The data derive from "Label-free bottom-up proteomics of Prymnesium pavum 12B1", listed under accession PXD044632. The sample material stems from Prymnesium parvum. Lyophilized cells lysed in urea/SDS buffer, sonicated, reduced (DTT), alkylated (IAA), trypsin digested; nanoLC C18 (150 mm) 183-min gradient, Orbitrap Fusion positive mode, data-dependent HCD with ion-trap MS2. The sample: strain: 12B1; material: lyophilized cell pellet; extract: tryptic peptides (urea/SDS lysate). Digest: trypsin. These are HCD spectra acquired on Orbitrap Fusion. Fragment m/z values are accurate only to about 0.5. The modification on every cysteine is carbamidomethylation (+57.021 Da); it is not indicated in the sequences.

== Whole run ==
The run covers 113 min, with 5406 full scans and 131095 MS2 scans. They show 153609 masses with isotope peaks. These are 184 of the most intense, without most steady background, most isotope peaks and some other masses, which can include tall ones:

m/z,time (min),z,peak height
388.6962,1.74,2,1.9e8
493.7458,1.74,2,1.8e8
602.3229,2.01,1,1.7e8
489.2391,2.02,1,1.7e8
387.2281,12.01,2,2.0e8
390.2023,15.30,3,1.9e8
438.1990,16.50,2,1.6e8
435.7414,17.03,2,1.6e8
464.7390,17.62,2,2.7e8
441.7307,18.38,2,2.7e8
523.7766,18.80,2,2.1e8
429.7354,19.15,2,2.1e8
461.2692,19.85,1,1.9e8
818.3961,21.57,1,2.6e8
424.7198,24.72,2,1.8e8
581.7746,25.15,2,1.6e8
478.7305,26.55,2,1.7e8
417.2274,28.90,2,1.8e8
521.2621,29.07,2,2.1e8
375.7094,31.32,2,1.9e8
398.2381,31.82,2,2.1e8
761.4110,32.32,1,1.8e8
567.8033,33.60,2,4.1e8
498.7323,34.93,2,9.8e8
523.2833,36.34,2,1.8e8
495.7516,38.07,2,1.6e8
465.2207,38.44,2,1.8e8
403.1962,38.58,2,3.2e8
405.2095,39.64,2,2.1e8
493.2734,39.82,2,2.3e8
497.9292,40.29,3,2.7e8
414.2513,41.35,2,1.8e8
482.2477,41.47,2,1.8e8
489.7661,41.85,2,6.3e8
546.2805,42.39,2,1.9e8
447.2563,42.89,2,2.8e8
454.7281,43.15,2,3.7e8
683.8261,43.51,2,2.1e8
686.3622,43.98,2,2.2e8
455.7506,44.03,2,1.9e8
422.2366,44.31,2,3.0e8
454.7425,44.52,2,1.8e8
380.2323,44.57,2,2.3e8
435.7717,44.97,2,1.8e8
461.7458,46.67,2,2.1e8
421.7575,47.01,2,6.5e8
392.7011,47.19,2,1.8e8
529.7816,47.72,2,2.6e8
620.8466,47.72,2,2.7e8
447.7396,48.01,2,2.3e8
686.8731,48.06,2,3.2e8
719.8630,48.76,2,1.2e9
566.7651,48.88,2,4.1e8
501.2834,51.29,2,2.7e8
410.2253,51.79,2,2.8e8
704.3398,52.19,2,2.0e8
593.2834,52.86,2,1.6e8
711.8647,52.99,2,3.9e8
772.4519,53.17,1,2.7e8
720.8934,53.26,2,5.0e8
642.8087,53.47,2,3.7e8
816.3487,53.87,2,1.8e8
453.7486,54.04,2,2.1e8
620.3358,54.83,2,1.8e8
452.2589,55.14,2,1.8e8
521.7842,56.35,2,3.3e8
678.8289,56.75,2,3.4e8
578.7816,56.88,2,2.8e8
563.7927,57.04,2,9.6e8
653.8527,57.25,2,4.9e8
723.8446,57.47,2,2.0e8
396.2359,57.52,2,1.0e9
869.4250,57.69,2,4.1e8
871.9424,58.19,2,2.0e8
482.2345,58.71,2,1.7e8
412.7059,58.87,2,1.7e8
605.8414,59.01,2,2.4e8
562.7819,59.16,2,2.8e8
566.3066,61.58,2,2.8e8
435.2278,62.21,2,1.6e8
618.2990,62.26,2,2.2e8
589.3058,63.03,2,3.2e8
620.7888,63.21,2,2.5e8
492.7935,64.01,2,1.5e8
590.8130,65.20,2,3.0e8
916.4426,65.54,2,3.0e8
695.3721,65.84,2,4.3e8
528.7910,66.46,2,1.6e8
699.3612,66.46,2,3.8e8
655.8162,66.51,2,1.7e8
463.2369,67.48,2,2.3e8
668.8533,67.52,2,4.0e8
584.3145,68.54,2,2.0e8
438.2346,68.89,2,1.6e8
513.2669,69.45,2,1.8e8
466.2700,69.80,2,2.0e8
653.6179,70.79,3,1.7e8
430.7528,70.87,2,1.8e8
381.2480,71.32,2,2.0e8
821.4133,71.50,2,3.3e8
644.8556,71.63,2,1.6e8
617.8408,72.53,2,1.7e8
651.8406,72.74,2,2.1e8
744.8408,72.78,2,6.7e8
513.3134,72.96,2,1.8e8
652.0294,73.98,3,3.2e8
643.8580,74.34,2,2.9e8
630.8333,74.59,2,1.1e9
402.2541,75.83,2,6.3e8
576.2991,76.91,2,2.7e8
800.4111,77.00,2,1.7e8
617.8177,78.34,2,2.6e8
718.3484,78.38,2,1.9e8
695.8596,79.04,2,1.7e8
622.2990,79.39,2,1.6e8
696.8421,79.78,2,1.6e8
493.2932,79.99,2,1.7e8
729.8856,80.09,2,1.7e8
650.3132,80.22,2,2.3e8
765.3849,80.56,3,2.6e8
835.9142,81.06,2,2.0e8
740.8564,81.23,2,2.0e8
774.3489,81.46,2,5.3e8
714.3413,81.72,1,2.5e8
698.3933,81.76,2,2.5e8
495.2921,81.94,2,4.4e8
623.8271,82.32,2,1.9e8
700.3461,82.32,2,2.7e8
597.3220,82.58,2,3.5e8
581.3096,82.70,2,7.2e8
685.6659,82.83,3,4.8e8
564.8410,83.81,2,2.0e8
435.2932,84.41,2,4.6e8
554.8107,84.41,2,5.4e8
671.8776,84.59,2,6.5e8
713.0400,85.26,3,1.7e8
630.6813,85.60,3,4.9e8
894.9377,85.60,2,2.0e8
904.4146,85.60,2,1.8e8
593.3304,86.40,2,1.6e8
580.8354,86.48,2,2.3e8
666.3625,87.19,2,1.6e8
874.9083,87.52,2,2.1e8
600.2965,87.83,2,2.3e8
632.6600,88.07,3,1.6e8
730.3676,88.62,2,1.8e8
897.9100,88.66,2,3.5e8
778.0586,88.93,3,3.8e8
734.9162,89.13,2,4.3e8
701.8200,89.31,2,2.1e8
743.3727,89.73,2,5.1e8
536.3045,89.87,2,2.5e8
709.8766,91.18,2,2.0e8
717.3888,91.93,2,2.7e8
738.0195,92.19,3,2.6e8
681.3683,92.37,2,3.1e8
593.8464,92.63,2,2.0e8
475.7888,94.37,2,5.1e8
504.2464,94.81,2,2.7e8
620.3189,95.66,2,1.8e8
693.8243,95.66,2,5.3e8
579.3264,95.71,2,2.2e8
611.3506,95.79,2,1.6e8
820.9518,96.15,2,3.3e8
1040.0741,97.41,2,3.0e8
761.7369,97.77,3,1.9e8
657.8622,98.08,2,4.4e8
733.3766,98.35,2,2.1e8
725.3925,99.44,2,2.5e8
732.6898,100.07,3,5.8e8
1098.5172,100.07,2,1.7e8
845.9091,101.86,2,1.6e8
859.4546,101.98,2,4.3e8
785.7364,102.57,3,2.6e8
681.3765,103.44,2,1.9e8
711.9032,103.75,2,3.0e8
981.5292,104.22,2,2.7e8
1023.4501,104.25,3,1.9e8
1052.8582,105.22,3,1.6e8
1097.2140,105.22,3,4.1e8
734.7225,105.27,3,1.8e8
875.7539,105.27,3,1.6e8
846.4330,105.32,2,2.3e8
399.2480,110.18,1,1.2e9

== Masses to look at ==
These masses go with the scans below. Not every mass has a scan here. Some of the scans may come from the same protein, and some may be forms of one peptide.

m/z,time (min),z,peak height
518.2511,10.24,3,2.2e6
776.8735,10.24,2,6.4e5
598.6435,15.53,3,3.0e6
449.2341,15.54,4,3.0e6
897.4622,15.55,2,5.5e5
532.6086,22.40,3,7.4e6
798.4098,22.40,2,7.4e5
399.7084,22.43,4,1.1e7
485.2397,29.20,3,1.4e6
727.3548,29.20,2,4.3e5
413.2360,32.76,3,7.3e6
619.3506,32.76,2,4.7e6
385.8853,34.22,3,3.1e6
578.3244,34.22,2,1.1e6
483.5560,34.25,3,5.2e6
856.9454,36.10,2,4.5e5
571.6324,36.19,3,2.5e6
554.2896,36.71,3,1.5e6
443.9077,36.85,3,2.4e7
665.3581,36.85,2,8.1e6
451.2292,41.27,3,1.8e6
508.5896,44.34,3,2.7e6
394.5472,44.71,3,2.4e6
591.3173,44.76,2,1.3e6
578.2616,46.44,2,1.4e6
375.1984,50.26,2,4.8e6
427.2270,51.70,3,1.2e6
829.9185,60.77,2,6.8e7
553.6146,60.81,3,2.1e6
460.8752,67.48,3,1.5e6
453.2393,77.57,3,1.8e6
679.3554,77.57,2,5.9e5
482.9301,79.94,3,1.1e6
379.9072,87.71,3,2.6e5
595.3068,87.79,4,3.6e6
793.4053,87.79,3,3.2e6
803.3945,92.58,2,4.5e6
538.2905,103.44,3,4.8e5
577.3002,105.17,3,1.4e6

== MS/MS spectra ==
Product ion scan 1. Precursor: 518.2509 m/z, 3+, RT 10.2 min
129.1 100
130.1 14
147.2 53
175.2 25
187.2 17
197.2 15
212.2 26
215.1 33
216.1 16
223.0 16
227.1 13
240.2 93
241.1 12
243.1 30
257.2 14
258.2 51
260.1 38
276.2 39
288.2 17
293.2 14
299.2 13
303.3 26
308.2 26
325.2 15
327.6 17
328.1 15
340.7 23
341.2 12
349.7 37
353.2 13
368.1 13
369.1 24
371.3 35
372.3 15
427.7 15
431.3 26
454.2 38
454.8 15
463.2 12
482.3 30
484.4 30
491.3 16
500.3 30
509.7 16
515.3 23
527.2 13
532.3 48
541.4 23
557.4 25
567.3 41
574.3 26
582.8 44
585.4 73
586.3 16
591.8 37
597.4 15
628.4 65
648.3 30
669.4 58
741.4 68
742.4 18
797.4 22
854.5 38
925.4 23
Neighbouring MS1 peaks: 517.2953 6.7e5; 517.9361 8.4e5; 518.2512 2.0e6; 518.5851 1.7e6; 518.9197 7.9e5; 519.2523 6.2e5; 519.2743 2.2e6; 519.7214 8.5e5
Peaks accounted for:
y1+ +R: 175.2
y2+ +Q: 303.3
y3+ +Q: 431.3
y4+ +T: 532.3
y5+ +H: 669.4
y6+ +Q: 797.4
y7+ +Q: 925.4
y7++: 463.2
y8++ +Q: 527.2
y9++ +E: 591.8
y10++ +I: 648.3
b2+ +EQ: 258.2
b3+ +I: 371.3
b4+ +E: 500.3
b5+ +Q: 628.4
y4-NH3+: 515.3
b2-H2O+: 240.2
b3-H2O+: 353.2
b4-H2O+: 482.3
Candidate: EQIEQQQHTQQR
Posterior probability: 99%

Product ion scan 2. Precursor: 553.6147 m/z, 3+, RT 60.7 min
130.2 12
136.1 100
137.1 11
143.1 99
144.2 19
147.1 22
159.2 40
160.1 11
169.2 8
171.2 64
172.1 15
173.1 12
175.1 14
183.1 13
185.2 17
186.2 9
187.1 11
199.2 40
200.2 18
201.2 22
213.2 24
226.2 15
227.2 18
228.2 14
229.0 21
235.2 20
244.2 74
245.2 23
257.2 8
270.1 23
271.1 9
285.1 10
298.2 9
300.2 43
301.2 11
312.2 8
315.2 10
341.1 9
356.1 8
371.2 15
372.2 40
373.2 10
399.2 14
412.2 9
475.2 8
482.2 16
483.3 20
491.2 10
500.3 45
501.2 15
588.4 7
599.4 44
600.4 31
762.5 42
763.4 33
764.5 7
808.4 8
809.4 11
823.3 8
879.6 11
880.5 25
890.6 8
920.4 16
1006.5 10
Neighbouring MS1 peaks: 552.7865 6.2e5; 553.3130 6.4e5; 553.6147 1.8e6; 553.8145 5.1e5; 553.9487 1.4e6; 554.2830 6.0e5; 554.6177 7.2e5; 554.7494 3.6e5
Peaks accounted for:
y1+ +K: 147.1
y2+ +P: 244.2
y3+ +A: 315.2
y4+ +G: 372.2
y6+ +VQ: 599.4
y7+ +Y: 762.5
y9+ +GA: 890.6
b2+ +AV: 171.2
b3+ +E: 300.2
b4+ +V: 399.2
y2-H2O+: 226.2
y2-NH3+: 227.2
y3-NH3+: 298.2
b9-H2O+: 808.4
a2+: 143.1
y5-NH3+ or b5-NH3+: 483.3
y5+ or b5+: 500.3
imm(Y): 136.1
y4+ isotope: 373.2
Candidate: AVEVTGPDGAYVQGAPK
Posterior probability: 99%

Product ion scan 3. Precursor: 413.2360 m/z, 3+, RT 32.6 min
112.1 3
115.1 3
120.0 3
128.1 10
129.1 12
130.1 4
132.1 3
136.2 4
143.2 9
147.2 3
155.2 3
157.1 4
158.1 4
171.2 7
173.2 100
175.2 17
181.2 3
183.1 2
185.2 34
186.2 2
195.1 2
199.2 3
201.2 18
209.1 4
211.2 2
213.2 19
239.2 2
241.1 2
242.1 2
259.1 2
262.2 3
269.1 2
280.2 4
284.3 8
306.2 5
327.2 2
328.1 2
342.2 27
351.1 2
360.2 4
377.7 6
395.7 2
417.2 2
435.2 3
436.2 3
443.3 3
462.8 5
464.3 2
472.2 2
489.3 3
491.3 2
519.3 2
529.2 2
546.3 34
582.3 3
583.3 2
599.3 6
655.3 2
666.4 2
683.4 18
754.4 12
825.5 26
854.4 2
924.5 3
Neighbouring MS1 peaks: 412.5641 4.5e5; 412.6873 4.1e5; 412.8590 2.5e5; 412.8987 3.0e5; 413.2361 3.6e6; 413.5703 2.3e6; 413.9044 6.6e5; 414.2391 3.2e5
Peaks accounted for:
y1+ +R: 175.2
y4+ +NSI: 489.3
y5+ +G: 546.3
y6+ +H: 683.4
y6++: 342.2
y7+ +A: 754.4
y8+ +A: 825.5
y9+ +V: 924.5
y9++: 462.8
y10++ +L: 519.3
b2+ +TV: 201.2
y1-H2O+: 157.1
b2-H2O+: 183.1
a2+: 173.2
Candidate: TVLVAAHGNSIR
Posterior probability: 99%

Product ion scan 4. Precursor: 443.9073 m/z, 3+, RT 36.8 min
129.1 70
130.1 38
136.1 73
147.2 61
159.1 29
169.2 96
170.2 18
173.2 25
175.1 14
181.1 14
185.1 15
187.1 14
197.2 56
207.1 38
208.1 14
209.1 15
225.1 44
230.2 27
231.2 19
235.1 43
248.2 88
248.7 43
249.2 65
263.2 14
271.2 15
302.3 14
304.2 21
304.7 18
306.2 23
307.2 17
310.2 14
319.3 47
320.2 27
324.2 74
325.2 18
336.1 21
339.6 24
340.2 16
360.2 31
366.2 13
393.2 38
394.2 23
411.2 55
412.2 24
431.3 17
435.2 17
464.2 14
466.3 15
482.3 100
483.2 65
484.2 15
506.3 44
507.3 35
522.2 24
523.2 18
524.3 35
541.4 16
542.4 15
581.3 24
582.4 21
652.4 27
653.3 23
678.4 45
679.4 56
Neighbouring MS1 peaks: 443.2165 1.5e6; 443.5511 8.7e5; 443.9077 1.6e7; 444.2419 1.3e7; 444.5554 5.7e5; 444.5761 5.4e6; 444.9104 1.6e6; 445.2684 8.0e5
Peaks accounted for:
y1+ +K: 147.2
y2+ +T: 248.2
y3+ +A: 319.3
y4+ +Y: 482.3
y5+ +V: 581.3
y6+ +P: 678.4
b2+ +SV: 187.1
b3+ +H: 324.2
b4+ +S: 411.2
b5+ +L: 524.3
b6+ +Q: 652.4
y1-H2O+: 129.1
y2-H2O+: 230.2
b2-H2O+: 169.2
b3-H2O+: 306.2
a2+: 159.1
b9++ or b5-H2O+: 506.3
imm(Y): 136.1
Candidate: SVHSLQPVYATK
Posterior probability: 99%

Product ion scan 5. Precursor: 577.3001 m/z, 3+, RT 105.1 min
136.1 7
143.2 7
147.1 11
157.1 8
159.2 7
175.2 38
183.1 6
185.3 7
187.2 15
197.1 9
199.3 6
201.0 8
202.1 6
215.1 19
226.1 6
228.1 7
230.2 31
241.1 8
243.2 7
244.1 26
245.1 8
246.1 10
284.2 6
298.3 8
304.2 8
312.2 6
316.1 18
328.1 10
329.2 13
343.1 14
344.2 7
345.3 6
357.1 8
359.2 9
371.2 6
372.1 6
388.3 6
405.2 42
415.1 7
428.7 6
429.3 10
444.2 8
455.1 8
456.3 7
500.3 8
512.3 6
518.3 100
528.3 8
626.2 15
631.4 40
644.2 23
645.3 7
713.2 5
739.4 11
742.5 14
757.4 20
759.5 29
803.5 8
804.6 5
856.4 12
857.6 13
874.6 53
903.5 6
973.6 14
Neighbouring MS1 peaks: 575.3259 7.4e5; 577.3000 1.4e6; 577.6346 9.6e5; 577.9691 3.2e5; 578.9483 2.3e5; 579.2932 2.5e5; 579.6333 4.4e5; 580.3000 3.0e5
Peaks accounted for:
y1+ +R: 175.2
y2+ +E: 304.2
y3+ +T: 405.2
y4+ +I: 518.3
y5+ +L: 631.4
y6+ +Q: 759.5
y7+ +D: 874.6
y8+ +V: 973.6
b2+ +TQ: 230.2
b3+ +V: 329.2
b4+ +D: 444.2
b7+ +EAL: 757.4
b8+ +V: 856.4
y1-H2O+: 157.1
y3-NH3+: 388.3
y4-H2O+: 500.3
b3-NH3+: 312.2
b6-H2O+: 626.2
b7-H2O+: 739.4
y11++ or b6+: 644.2
Candidate: TQVDEALVDQLITER
Posterior probability: 99%

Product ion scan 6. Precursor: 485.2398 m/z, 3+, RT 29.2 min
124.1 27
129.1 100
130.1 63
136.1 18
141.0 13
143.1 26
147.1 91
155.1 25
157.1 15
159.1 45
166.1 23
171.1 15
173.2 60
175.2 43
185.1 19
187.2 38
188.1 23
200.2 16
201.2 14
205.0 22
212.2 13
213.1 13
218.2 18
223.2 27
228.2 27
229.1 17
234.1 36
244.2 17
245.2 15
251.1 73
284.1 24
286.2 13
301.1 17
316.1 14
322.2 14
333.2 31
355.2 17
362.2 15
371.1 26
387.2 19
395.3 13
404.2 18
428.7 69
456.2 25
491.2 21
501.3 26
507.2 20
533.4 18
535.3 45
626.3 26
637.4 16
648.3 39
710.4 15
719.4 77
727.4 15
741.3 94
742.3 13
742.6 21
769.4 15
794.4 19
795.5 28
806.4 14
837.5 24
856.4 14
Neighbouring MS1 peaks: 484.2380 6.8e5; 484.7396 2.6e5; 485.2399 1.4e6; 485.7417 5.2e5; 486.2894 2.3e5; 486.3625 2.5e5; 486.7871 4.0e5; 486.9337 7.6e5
Peaks accounted for:
y1+ +K: 147.1
y2+ +A: 218.2
y3+ +D: 333.2
y4+ +A: 404.2
y5+ +P: 501.3
y5++: 251.1
y8+ +M(+15.99)AS: 806.4
b4+: 535.3
b5+ +L: 648.3
b6+ +M(+15.99): 795.5
y2-H2O+: 200.2
y4-NH3+: 387.2
a4+: 507.2
a1+ or y1-H2O+: 129.1
imm(Y): 136.1
Candidate: RYNTLM(+15.99)ASPADAK
Posterior probability: 99%

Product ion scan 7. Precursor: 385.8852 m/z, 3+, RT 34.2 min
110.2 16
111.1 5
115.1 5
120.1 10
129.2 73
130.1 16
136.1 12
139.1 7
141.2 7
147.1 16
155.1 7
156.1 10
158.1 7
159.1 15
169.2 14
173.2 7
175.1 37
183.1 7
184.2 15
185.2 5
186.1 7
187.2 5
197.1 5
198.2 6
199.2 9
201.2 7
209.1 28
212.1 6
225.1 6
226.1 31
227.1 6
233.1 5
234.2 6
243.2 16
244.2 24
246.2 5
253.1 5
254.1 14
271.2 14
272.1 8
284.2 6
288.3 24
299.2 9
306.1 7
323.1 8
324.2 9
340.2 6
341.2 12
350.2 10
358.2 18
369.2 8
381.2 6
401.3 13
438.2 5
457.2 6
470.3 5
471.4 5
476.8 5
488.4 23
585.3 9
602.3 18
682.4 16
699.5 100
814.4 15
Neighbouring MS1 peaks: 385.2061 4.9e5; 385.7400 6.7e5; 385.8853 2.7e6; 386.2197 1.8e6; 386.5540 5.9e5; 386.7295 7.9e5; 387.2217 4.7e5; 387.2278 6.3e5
Peaks accounted for:
y1+ +R: 175.1
y2+ +L: 288.3
y3+ +L: 401.3
y3++: 201.2
y4+ +S: 488.4
y5+ +N: 602.3
y6+ +P: 699.5
y6++: 350.2
y7+ +D: 814.4
b4+: 457.2
y1-NH3+: 158.1
y2-NH3+: 271.2
y4-NH3+: 471.4
y5-NH3+: 585.3
y6-NH3+: 682.4
y6-H2O++: 341.2
b2-NH3+: 197.1
b3-H2O+: 324.2
b7-H2O++: 369.2
a2+: 186.1
Candidate: VNKDPNSLLR
Posterior probability: 99%

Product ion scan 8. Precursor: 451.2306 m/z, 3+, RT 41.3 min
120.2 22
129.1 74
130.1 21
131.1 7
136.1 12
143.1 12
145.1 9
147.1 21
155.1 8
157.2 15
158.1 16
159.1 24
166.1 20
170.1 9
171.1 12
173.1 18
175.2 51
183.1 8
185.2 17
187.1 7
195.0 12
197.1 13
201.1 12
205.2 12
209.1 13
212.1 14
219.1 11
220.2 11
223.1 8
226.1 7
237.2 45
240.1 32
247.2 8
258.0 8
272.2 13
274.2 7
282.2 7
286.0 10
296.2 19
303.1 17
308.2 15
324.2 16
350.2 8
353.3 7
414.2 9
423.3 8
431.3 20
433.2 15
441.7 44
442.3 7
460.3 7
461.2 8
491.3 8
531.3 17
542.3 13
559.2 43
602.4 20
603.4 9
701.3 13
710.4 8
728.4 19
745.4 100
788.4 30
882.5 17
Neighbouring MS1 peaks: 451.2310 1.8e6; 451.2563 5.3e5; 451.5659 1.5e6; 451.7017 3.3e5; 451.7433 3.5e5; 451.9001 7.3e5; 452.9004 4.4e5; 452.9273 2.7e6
Peaks accounted for:
y1+ +R: 175.2
y2+ +Q: 303.1
y3+ +Q: 431.3
y4+ +Q: 559.2
y5+ +W: 745.4
y6+ +H: 882.5
y6++: 441.7
y7++ +V: 491.3
b7++: 461.2
y1-H2O+: 157.2
y1-NH3+: 158.1
y4-NH3+: 542.3
b2-H2O+: 240.1
b3-H2O+: 353.3
imm(W): 159.1
Candidate: EQIVHWQQQR
Posterior probability: 99%

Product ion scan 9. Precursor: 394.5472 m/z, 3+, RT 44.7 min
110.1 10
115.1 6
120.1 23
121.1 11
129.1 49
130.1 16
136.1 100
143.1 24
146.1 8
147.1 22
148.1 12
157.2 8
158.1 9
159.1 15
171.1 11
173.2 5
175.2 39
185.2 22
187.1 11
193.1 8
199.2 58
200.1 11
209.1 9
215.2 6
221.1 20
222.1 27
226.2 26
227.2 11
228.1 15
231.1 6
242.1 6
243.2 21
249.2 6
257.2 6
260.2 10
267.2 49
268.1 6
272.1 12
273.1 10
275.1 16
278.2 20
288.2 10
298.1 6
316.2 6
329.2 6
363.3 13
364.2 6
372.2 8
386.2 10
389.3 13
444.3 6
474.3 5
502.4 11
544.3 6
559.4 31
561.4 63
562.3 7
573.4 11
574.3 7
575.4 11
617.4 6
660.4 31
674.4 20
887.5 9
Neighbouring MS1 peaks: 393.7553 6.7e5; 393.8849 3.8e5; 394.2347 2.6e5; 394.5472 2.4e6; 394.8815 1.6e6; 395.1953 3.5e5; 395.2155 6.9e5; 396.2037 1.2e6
Peaks accounted for:
y1+ +K: 147.1
y2+ +K: 275.1
y3+ +N: 389.3
y4+ +L: 502.4
y5+ +G: 559.4
y6+ +T: 660.4
y6+++: 221.1
y9+ +GGL: 887.5
y9++: 444.3
y1-H2O+: 129.1
y2-H2O+: 257.2
y3-NH3+: 372.2
a2+: 267.2
imm(Y): 136.1
Candidate: MYGGLTGLNKK
Posterior probability: 99%

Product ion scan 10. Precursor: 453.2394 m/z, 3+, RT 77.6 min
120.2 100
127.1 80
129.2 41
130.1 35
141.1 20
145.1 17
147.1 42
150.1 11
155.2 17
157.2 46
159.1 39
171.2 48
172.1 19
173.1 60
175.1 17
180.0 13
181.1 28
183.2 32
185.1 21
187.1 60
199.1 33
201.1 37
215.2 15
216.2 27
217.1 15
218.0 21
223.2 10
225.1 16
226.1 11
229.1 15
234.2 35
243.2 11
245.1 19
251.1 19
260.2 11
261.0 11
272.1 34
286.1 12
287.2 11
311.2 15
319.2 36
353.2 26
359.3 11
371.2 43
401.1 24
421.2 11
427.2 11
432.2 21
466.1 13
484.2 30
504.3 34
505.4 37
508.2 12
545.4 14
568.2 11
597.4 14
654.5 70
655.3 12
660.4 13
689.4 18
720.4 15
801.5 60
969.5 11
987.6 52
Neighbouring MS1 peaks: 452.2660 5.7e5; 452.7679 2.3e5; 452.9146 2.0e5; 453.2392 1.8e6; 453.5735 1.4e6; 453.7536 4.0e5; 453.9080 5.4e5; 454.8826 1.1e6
Peaks accounted for:
y1+ +K: 147.1
y2+ +S: 234.2
y4+ +LH: 484.2
y5+ +L: 597.4
y6+ +G: 654.5
y7+ +F: 801.5
y7++: 401.1
y8+++ +E: 311.2
b2+ +GD: 173.1
b3+ +V: 272.1
y1-H2O+: 129.2
y2-H2O+: 216.2
b2-H2O+: 155.2
a2+: 145.1
y3+ or b4+: 371.2
b10-H2O+ or y9-H2O+: 969.5
y9+ or b10+: 987.6
imm(F): 120.2
y6+ isotope: 655.3
Candidate: GDVVGEFGLLHSK
Posterior probability: 99%

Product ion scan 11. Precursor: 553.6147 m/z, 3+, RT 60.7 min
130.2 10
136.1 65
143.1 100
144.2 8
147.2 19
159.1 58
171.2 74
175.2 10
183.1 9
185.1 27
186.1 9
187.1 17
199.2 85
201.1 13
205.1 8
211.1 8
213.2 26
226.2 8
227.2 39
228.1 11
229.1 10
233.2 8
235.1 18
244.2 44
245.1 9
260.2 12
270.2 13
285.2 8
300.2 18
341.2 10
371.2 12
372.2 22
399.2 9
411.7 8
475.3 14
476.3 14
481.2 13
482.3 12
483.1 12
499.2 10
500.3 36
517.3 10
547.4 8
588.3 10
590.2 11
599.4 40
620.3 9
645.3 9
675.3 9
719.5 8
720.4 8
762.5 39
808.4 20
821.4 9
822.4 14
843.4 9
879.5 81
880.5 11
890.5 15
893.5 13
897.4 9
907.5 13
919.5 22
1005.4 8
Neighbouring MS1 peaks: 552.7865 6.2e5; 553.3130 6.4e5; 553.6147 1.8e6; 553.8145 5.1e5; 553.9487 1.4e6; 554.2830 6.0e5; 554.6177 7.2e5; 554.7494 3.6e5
The same precursor as scan 2 and at about the same time. The peaks in common include that scan's b3+, b4+, y1+, y2+, y4+, y6+, y7+ and y9+.
Peaks accounted for:
y1+ +K: 147.2
y2+ +P: 244.2
y4+ +GA: 372.2
y6+ +VQ: 599.4
y7+ +Y: 762.5
y9+ +GA: 890.5
y10+ +D: 1005.4
b2+ +AV: 171.2
b3+ +E: 300.2
b4+ +V: 399.2
b10+: 897.4
y2-H2O+: 226.2
y2-NH3+: 227.2
b10-H2O+: 879.5
a2+: 143.1
a4+: 371.2
b5+ or y5+: 500.3
imm(Y): 136.1
b10-H2O+ isotope: 880.5
Candidate: AVEVTGPDGAYVQGAPK
Posterior probability: 99%

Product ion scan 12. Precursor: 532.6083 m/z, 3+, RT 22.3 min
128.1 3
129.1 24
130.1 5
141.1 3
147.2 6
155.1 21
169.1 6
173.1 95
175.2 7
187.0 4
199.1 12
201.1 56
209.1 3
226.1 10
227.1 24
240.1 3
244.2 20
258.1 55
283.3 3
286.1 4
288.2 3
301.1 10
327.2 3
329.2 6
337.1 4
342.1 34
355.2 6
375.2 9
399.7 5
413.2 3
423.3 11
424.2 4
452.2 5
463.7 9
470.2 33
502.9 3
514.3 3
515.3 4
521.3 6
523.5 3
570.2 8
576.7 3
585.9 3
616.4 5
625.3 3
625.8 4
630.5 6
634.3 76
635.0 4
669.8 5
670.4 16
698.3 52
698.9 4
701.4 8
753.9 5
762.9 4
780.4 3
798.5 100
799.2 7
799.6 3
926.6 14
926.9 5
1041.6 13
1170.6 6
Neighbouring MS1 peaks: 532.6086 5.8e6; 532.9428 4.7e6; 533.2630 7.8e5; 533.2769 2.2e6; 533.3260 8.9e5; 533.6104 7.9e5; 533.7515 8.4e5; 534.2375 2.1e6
Peaks accounted for:
y1+ +K: 147.2
y3+ +PM: 375.2
y5+ +VR: 630.5
y6+ +A: 701.4
y7+ +P: 798.5
y8+ +K: 926.6
y8++: 463.7
y9+ +D: 1041.6
y9++: 521.3
y10+ +E: 1170.6
y10++: 585.9
y11++ +P: 634.3
y11+++: 423.3
y12++ +A: 669.8
y13++ +G: 698.3
y14++ +E: 762.9
b2+ +AE: 201.1
b3+ +G: 258.1
b4+ +A: 329.2
y1-H2O+: 129.1
y4-NH3+: 514.3
b3-H2O+: 240.1
b8-H2O+: 780.4
a2+: 173.1
a4+: 301.1
Candidate: AEGAPEDKPAVRPMK
Posterior probability: 95%

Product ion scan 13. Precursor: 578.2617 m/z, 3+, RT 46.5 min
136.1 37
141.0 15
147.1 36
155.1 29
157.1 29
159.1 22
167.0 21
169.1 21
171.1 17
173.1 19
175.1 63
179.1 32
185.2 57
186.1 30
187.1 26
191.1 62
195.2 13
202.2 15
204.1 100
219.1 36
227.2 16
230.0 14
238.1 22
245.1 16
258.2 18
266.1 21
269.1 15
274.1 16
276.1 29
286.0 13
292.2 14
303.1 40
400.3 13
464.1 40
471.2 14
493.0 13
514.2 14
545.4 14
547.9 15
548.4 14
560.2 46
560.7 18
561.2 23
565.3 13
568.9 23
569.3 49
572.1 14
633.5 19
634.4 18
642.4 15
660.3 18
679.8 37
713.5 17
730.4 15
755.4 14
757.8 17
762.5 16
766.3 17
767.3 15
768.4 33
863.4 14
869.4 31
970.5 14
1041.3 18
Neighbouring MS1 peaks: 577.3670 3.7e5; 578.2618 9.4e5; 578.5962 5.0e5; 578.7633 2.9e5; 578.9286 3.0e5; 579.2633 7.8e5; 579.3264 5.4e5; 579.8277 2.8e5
Peaks accounted for: -
Candidate: no confident match

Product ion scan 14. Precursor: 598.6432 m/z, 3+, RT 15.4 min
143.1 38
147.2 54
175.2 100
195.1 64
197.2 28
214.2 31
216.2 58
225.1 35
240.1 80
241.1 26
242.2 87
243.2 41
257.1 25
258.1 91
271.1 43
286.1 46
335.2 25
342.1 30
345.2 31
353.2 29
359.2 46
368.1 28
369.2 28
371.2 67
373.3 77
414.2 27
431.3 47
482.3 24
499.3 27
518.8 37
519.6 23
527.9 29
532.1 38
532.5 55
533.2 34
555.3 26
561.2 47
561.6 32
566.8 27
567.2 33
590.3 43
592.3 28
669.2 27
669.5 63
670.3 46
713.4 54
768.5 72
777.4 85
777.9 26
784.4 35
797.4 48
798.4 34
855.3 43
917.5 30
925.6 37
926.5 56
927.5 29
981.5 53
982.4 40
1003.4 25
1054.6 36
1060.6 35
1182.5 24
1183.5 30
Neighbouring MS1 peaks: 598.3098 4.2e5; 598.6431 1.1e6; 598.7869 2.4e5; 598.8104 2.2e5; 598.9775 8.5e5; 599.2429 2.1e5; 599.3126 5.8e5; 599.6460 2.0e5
Against scan 1, this peptide measures about 241.18 Da heavier. Shared peaks include scan 1's y1+, y3+, y5+, y6+ and y7+.
Peaks accounted for:
y1+ +R: 175.2
y3+ +QQ: 431.3
y3++: 216.2
y5+ +HT: 669.5
y5++: 335.2
y6+ +Q: 797.4
y7+ +Q: 925.6
y9+ +EQ: 1182.5
y13+++: 561.2
b2+ +LK: 242.2
b3+ +E: 371.2
y3-NH3+: 414.2
b3-H2O+: 353.2
b4-NH3+: 482.3
a2+: 214.2
b4+ or b8++: 499.3
Candidate: LKEQIEQQQHTQQR
Posterior probability: 99%

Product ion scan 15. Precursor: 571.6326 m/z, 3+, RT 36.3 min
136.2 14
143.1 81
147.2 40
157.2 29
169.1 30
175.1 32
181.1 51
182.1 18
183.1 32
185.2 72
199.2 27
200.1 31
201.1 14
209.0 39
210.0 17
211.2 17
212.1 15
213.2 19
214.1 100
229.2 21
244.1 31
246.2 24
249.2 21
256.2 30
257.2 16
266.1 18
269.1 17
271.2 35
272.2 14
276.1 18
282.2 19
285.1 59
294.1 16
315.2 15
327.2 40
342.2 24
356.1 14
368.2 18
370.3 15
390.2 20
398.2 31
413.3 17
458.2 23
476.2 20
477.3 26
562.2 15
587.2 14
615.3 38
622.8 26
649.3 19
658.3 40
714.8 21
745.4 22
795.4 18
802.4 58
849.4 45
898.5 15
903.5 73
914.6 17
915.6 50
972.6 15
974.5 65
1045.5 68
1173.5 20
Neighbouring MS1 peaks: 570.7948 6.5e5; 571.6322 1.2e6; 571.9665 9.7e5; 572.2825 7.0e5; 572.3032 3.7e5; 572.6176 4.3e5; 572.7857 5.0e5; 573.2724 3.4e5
Peaks accounted for:
y1+ +R: 175.1
y3+ +SK: 390.2
y6+ +PEE: 745.4
y7+ +G: 802.4
y8+ +T: 903.5
y9+ +A: 974.5
y10+ +A: 1045.5
y11+ +Q: 1173.5
y11++: 587.2
y12++ +A: 622.8
y13++ +A: 658.3
y14++ +I: 714.8
b2+ +AA: 143.1
b3+ +A: 214.1
b4+ +A: 285.1
b5+ +I: 398.2
y1-H2O+: 157.2
y13-H2O++: 649.3
b9++ or a5+: 370.3
Candidate: AAAAIAAQAATGPEESKR
Posterior probability: 99%

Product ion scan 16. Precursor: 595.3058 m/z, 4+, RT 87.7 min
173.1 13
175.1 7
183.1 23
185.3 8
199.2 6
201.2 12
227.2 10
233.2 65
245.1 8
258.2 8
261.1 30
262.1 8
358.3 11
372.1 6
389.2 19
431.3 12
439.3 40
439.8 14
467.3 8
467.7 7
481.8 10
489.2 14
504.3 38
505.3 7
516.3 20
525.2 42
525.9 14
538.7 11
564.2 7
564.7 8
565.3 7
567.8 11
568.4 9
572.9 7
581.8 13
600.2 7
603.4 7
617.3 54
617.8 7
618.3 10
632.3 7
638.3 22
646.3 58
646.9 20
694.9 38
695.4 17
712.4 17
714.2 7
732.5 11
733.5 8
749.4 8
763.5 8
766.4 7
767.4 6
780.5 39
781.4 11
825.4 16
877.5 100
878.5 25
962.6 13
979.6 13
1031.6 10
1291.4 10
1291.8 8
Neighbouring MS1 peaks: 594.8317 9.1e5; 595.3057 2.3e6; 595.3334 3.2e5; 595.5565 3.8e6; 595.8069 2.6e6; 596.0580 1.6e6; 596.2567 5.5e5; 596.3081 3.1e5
Peaks accounted for:
y3+ +NQK: 389.2
y5+ +LD: 617.3
y6+ +Y: 780.5
y7+ +P: 877.5
y7++: 439.3
b2+ +IF: 261.1
b6+: 712.4
b7+ +L: 825.4
b8+ +H: 962.6
b8++: 481.8
b9++ +S: 525.2
b10++ +I: 581.8
b11+ +E: 1291.8
b11++: 646.3
b11+++: 431.3
b12++ +P: 694.9
y2-NH3+: 258.2
y3-NH3+: 372.1
y6-NH3+: 763.5
b9-H2O+: 1031.6
b10-H2O++: 572.9
a2+: 233.2
y4+ or b4+: 504.3
y6+ isotope: 781.4
y7+ isotope: 878.5
Candidate: IFNEHALHSIEPLPYLDNQK
Posterior probability: 99%

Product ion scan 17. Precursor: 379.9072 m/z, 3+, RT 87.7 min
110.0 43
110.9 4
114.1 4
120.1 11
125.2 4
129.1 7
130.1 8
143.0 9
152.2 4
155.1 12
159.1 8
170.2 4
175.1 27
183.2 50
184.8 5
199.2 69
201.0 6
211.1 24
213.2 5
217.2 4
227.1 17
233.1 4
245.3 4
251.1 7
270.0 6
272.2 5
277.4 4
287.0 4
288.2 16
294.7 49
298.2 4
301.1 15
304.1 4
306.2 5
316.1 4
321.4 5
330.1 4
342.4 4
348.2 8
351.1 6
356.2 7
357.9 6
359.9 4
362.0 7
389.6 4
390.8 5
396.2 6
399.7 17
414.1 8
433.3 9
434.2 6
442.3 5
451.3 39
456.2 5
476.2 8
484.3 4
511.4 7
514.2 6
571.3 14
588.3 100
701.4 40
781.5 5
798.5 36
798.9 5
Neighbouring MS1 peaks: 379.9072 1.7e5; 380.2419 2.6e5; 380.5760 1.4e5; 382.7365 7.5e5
Peaks accounted for:
y1+ +R: 175.1
y2+ +L: 288.2
y3+ +Y: 451.3
y4+ +H: 588.3
y4++: 294.7
y5+ +L: 701.4
y6+ +P: 798.5
y6++: 399.7
b2+ +LL: 227.1
y3-H2O+: 433.3
y4-NH3+: 571.3
a2+: 199.2
imm(H): 110.0
Candidate: LLLPLHYLR
Posterior probability: 99%

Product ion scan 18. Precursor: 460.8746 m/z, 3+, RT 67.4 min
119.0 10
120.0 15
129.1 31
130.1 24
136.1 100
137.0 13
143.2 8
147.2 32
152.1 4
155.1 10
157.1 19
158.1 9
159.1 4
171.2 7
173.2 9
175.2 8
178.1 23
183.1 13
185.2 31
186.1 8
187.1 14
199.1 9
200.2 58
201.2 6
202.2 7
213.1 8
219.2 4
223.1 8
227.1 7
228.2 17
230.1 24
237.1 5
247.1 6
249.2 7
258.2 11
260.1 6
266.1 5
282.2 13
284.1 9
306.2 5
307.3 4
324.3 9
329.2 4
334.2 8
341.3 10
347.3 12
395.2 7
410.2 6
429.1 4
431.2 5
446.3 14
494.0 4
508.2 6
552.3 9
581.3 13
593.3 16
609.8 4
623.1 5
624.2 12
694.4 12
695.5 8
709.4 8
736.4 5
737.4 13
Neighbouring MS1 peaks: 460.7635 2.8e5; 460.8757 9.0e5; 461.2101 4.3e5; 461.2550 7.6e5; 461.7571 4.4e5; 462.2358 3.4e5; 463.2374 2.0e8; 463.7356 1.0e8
Peaks accounted for: -
Candidate: unassigned

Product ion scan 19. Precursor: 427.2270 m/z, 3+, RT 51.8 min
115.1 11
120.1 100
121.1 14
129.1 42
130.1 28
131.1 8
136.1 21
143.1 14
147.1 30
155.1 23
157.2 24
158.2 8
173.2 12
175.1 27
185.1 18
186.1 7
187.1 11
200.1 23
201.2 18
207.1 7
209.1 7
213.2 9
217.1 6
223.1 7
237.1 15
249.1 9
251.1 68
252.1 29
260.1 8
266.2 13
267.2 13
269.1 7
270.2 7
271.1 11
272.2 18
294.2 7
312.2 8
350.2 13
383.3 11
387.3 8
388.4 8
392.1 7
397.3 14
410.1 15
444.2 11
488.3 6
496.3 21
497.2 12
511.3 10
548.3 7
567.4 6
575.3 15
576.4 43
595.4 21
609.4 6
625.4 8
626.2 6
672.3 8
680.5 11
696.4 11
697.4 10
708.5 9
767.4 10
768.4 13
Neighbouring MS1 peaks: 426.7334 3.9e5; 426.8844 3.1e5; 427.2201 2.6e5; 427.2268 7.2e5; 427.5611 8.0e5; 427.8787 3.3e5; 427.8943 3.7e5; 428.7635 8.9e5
Peaks accounted for:
y1+ +R: 175.1
y2+ +H: 312.2
y3+ +A: 383.3
y4+ +L: 496.3
y5+ +E: 625.4
y6+ +A: 696.4
y7+ +A: 767.4
y11++: 548.3
b2+ +LA: 185.1
y2-H2O+: 294.2
Candidate: LAGAAEAAELAHR
Posterior probability: 90%

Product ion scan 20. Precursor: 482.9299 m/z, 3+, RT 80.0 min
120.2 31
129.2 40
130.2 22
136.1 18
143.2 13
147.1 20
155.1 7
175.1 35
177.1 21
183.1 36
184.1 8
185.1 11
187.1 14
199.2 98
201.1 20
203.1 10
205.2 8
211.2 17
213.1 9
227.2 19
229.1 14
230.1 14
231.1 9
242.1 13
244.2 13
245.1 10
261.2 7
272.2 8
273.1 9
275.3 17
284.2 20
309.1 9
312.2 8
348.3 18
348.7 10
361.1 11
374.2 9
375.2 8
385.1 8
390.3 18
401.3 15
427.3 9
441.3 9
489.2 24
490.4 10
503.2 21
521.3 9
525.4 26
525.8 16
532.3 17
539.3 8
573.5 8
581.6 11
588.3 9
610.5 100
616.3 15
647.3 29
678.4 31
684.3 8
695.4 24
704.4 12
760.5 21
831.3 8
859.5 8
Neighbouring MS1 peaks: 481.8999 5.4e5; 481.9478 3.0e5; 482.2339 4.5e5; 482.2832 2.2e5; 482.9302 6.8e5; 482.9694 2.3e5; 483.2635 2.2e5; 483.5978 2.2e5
Peaks accounted for:
y1+ +K: 147.1
y2+ +K: 275.3
y3+ +D: 390.3
y4+ +L: 503.2
y5+ +I: 616.3
y8+ +GAD: 859.5
b5+: 588.3
b8+ +GAD: 831.3
y1-H2O+: 129.2
b2-H2O+: 227.2
b4-H2O+: 441.3
imm(F): 120.2
Candidate: FPLTEGADILDKK
Posterior probability: 99%

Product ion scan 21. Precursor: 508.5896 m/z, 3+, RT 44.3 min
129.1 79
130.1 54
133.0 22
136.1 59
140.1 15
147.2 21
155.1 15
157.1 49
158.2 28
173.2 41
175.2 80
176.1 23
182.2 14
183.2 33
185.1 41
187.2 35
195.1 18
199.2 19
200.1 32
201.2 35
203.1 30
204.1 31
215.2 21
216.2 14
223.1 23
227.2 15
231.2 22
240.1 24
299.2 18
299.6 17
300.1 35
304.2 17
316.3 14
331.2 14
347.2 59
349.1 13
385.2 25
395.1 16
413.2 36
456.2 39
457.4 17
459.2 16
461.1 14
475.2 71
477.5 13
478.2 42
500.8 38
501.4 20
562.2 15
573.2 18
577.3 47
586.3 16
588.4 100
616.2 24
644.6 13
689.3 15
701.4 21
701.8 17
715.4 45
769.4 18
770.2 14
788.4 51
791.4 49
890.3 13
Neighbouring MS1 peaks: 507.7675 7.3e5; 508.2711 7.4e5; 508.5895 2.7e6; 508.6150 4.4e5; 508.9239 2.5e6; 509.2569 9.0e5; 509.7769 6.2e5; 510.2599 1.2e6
Peaks accounted for: -
Candidate: none found

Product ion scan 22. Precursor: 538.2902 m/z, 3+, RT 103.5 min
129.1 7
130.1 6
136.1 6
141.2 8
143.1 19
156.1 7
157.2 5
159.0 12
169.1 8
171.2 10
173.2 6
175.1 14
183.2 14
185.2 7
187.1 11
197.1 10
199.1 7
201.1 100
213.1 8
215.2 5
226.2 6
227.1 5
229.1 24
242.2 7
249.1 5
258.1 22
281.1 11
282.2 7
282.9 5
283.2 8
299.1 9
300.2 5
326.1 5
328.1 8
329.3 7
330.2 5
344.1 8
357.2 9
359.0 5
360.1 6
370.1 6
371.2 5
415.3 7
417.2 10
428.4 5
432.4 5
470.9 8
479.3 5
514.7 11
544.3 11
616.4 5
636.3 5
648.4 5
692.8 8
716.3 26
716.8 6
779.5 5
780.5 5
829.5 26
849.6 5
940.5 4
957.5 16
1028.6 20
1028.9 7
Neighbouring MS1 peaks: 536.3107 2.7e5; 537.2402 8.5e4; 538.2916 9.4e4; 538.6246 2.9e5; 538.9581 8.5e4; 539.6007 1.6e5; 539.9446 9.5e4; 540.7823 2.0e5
Peaks accounted for:
y1+ +R: 175.1
y3+ +GK: 360.1
y5+ +AL: 544.3
y7+ +GD: 716.3
y8+ +L: 829.5
y9+ +Q: 957.5
y9++: 479.3
y10+ +A: 1028.6
y10++: 514.7
y14++: 692.8
b2+ +DL: 229.1
b3+ +D: 344.1
y9-NH3+: 940.5
b3-H2O+: 326.1
a2+: 201.1
Candidate: DLDAAVAQLGDALGKR
Posterior probability: 99%

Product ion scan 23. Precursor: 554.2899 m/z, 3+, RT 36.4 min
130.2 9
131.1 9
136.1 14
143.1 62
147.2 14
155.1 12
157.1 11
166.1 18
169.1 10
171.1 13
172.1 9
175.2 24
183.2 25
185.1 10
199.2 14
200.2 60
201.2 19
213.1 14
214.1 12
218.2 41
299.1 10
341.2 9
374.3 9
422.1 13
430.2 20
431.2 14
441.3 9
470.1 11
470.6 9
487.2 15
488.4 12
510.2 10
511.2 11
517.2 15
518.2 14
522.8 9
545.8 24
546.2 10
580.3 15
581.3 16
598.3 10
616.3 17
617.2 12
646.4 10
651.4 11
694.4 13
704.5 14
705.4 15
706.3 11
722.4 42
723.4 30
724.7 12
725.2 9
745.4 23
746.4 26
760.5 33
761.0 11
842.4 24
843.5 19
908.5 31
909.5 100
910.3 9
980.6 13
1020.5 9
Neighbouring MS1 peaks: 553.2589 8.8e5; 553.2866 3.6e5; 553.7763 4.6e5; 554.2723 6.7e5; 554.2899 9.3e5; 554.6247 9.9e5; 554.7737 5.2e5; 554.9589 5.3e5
Peaks accounted for:
y1+ +K: 147.2
y2+ +A: 218.2
y4+ +PD: 430.2
y5+ +S: 517.2
y6+ +E: 646.4
y7+ +V: 745.4
y8+ +P: 842.4
y14++: 724.7
b2+ +AA: 143.1
b5+ +AAR: 441.3
b13++: 616.3
y2-H2O+: 200.2
b8+ or b15++: 722.4
Candidate: AAAARPPSPPVESPDAK
Posterior probability: 99%

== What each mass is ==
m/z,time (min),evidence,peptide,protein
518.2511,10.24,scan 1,EQIEQQQHTQQR,SAM domain-containing protein (A0AB34K6Q6)
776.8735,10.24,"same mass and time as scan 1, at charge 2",EQIEQQQHTQQR,SAM domain-containing protein (A0AB34K6Q6)
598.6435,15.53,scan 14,LKEQIEQQQHTQQR,SAM domain-containing protein (A0AB34K6Q6)
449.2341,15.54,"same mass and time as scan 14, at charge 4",LKEQIEQQQHTQQR,SAM domain-containing protein (A0AB34K6Q6)
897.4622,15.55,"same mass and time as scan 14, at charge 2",LKEQIEQQQHTQQR,SAM domain-containing protein (A0AB34K6Q6)
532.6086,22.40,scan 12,AEGAPEDKPAVRPMK,"ADP,ATP carrier protein (A0AB34JJH5)"
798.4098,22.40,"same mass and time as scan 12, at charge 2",AEGAPEDKPAVRPMK,"ADP,ATP carrier protein (A0AB34JJH5)"
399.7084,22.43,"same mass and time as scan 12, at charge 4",AEGAPEDKPAVRPMK,"ADP,ATP carrier protein (A0AB34JJH5)"
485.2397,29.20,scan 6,RYNTLM(+15.99)ASPADAK,DUF6815 domain-containing protein (A0AB34IVD7)
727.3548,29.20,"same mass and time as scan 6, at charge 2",RYNTLM(+15.99)ASPADAK,DUF6815 domain-containing protein (A0AB34IVD7)
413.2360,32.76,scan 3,TVLVAAHGNSIR,"phosphoglycerate mutase (2,3-diphosphoglycerate-dependent) (A0AB34IMS7)"
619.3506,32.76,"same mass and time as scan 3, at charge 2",TVLVAAHGNSIR,"phosphoglycerate mutase (2,3-diphosphoglycerate-dependent) (A0AB34IMS7)"
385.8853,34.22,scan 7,VNKDPNSLLR,peptidylprolyl isomerase (A0AB34JJ14)
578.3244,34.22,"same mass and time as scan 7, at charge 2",VNKDPNSLLR,peptidylprolyl isomerase (A0AB34JJ14)
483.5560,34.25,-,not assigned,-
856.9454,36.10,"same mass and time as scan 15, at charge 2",AAAAIAAQAATGPEESKR,U-box domain-containing protein (A0AB34K825)
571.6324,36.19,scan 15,AAAAIAAQAATGPEESKR,U-box domain-containing protein (A0AB34K825)
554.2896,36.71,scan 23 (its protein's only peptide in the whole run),AAAARPPSPPVESPDAK,Lipoyl-binding domain-containing protein (A0AB34JHS5) (rests on one peptide)
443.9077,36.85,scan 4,SVHSLQPVYATK,Amine oxidase (A0AB34JET0)
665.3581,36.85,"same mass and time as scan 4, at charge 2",SVHSLQPVYATK,Amine oxidase (A0AB34JET0)
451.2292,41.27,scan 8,EQIVHWQQQR,Myosin motor domain-containing protein (A0AB34JKD2)
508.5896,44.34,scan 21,not assigned,-
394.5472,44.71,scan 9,MYGGLTGLNKK,"phosphoglycerate mutase (2,3-diphosphoglycerate-dependent) (A0AB34IMS7)"
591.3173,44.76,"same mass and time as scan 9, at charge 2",MYGGLTGLNKK,"phosphoglycerate mutase (2,3-diphosphoglycerate-dependent) (A0AB34IMS7)"
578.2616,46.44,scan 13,not assigned,-
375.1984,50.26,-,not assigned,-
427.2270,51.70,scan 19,LAGAAEAAELAHR,DAGKc domain-containing protein (A0AB34J3G8)
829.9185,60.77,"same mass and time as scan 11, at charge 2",AVEVTGPDGAYVQGAPK,CSD domain-containing protein (A0AB34IQR9)
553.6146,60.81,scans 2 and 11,AVEVTGPDGAYVQGAPK,CSD domain-containing protein (A0AB34IQR9)
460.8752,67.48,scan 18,not assigned,-
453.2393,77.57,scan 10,GDVVGEFGLLHSK,cGMP-dependent protein kinase (A0AB34JCB7)
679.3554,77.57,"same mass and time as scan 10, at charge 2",GDVVGEFGLLHSK,cGMP-dependent protein kinase (A0AB34JCB7)
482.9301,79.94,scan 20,FPLTEGADILDKK,Uncharacterized protein (A0AB34JPF7)
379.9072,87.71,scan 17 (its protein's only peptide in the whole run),LLLPLHYLR,PLOD1-3-like GT domain-containing protein (A0AB34JQV4) (rests on one peptide)
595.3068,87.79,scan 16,IFNEHALHSIEPLPYLDNQK,Amine oxidase (A0AB34JET0)
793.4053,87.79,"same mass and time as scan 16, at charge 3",IFNEHALHSIEPLPYLDNQK,Amine oxidase (A0AB34JET0)
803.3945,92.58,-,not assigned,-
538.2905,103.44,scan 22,DLDAAVAQLGDALGKR,Uncharacterized protein (A0AB34K264)
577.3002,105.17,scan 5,TQVDEALVDQLITER,Cysteinyl-tRNA ligase anticodon binding domain-containing protein (A0AB34JGZ5)

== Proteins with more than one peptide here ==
- Scans 1 and 14: 2 peptides of SAM domain-containing protein (AB1Y20_010210, A0AB34K6Q6). These scans cover residues 165-178 of its 460 residues.
- Scans 3 and 9: 2 peptides of phosphoglycerate mutase (2,3-diphosphoglycerate-dependent) (AB1Y20_011002, A0AB34IMS7). These scans cover residues 127-137 and 214-225 of its 302 residues.
- Scans 4 and 16: 2 peptides of Amine oxidase (AB1Y20_022951, A0AB34JET0). These scans cover residues 216-235 and 278-289 of its 719 residues.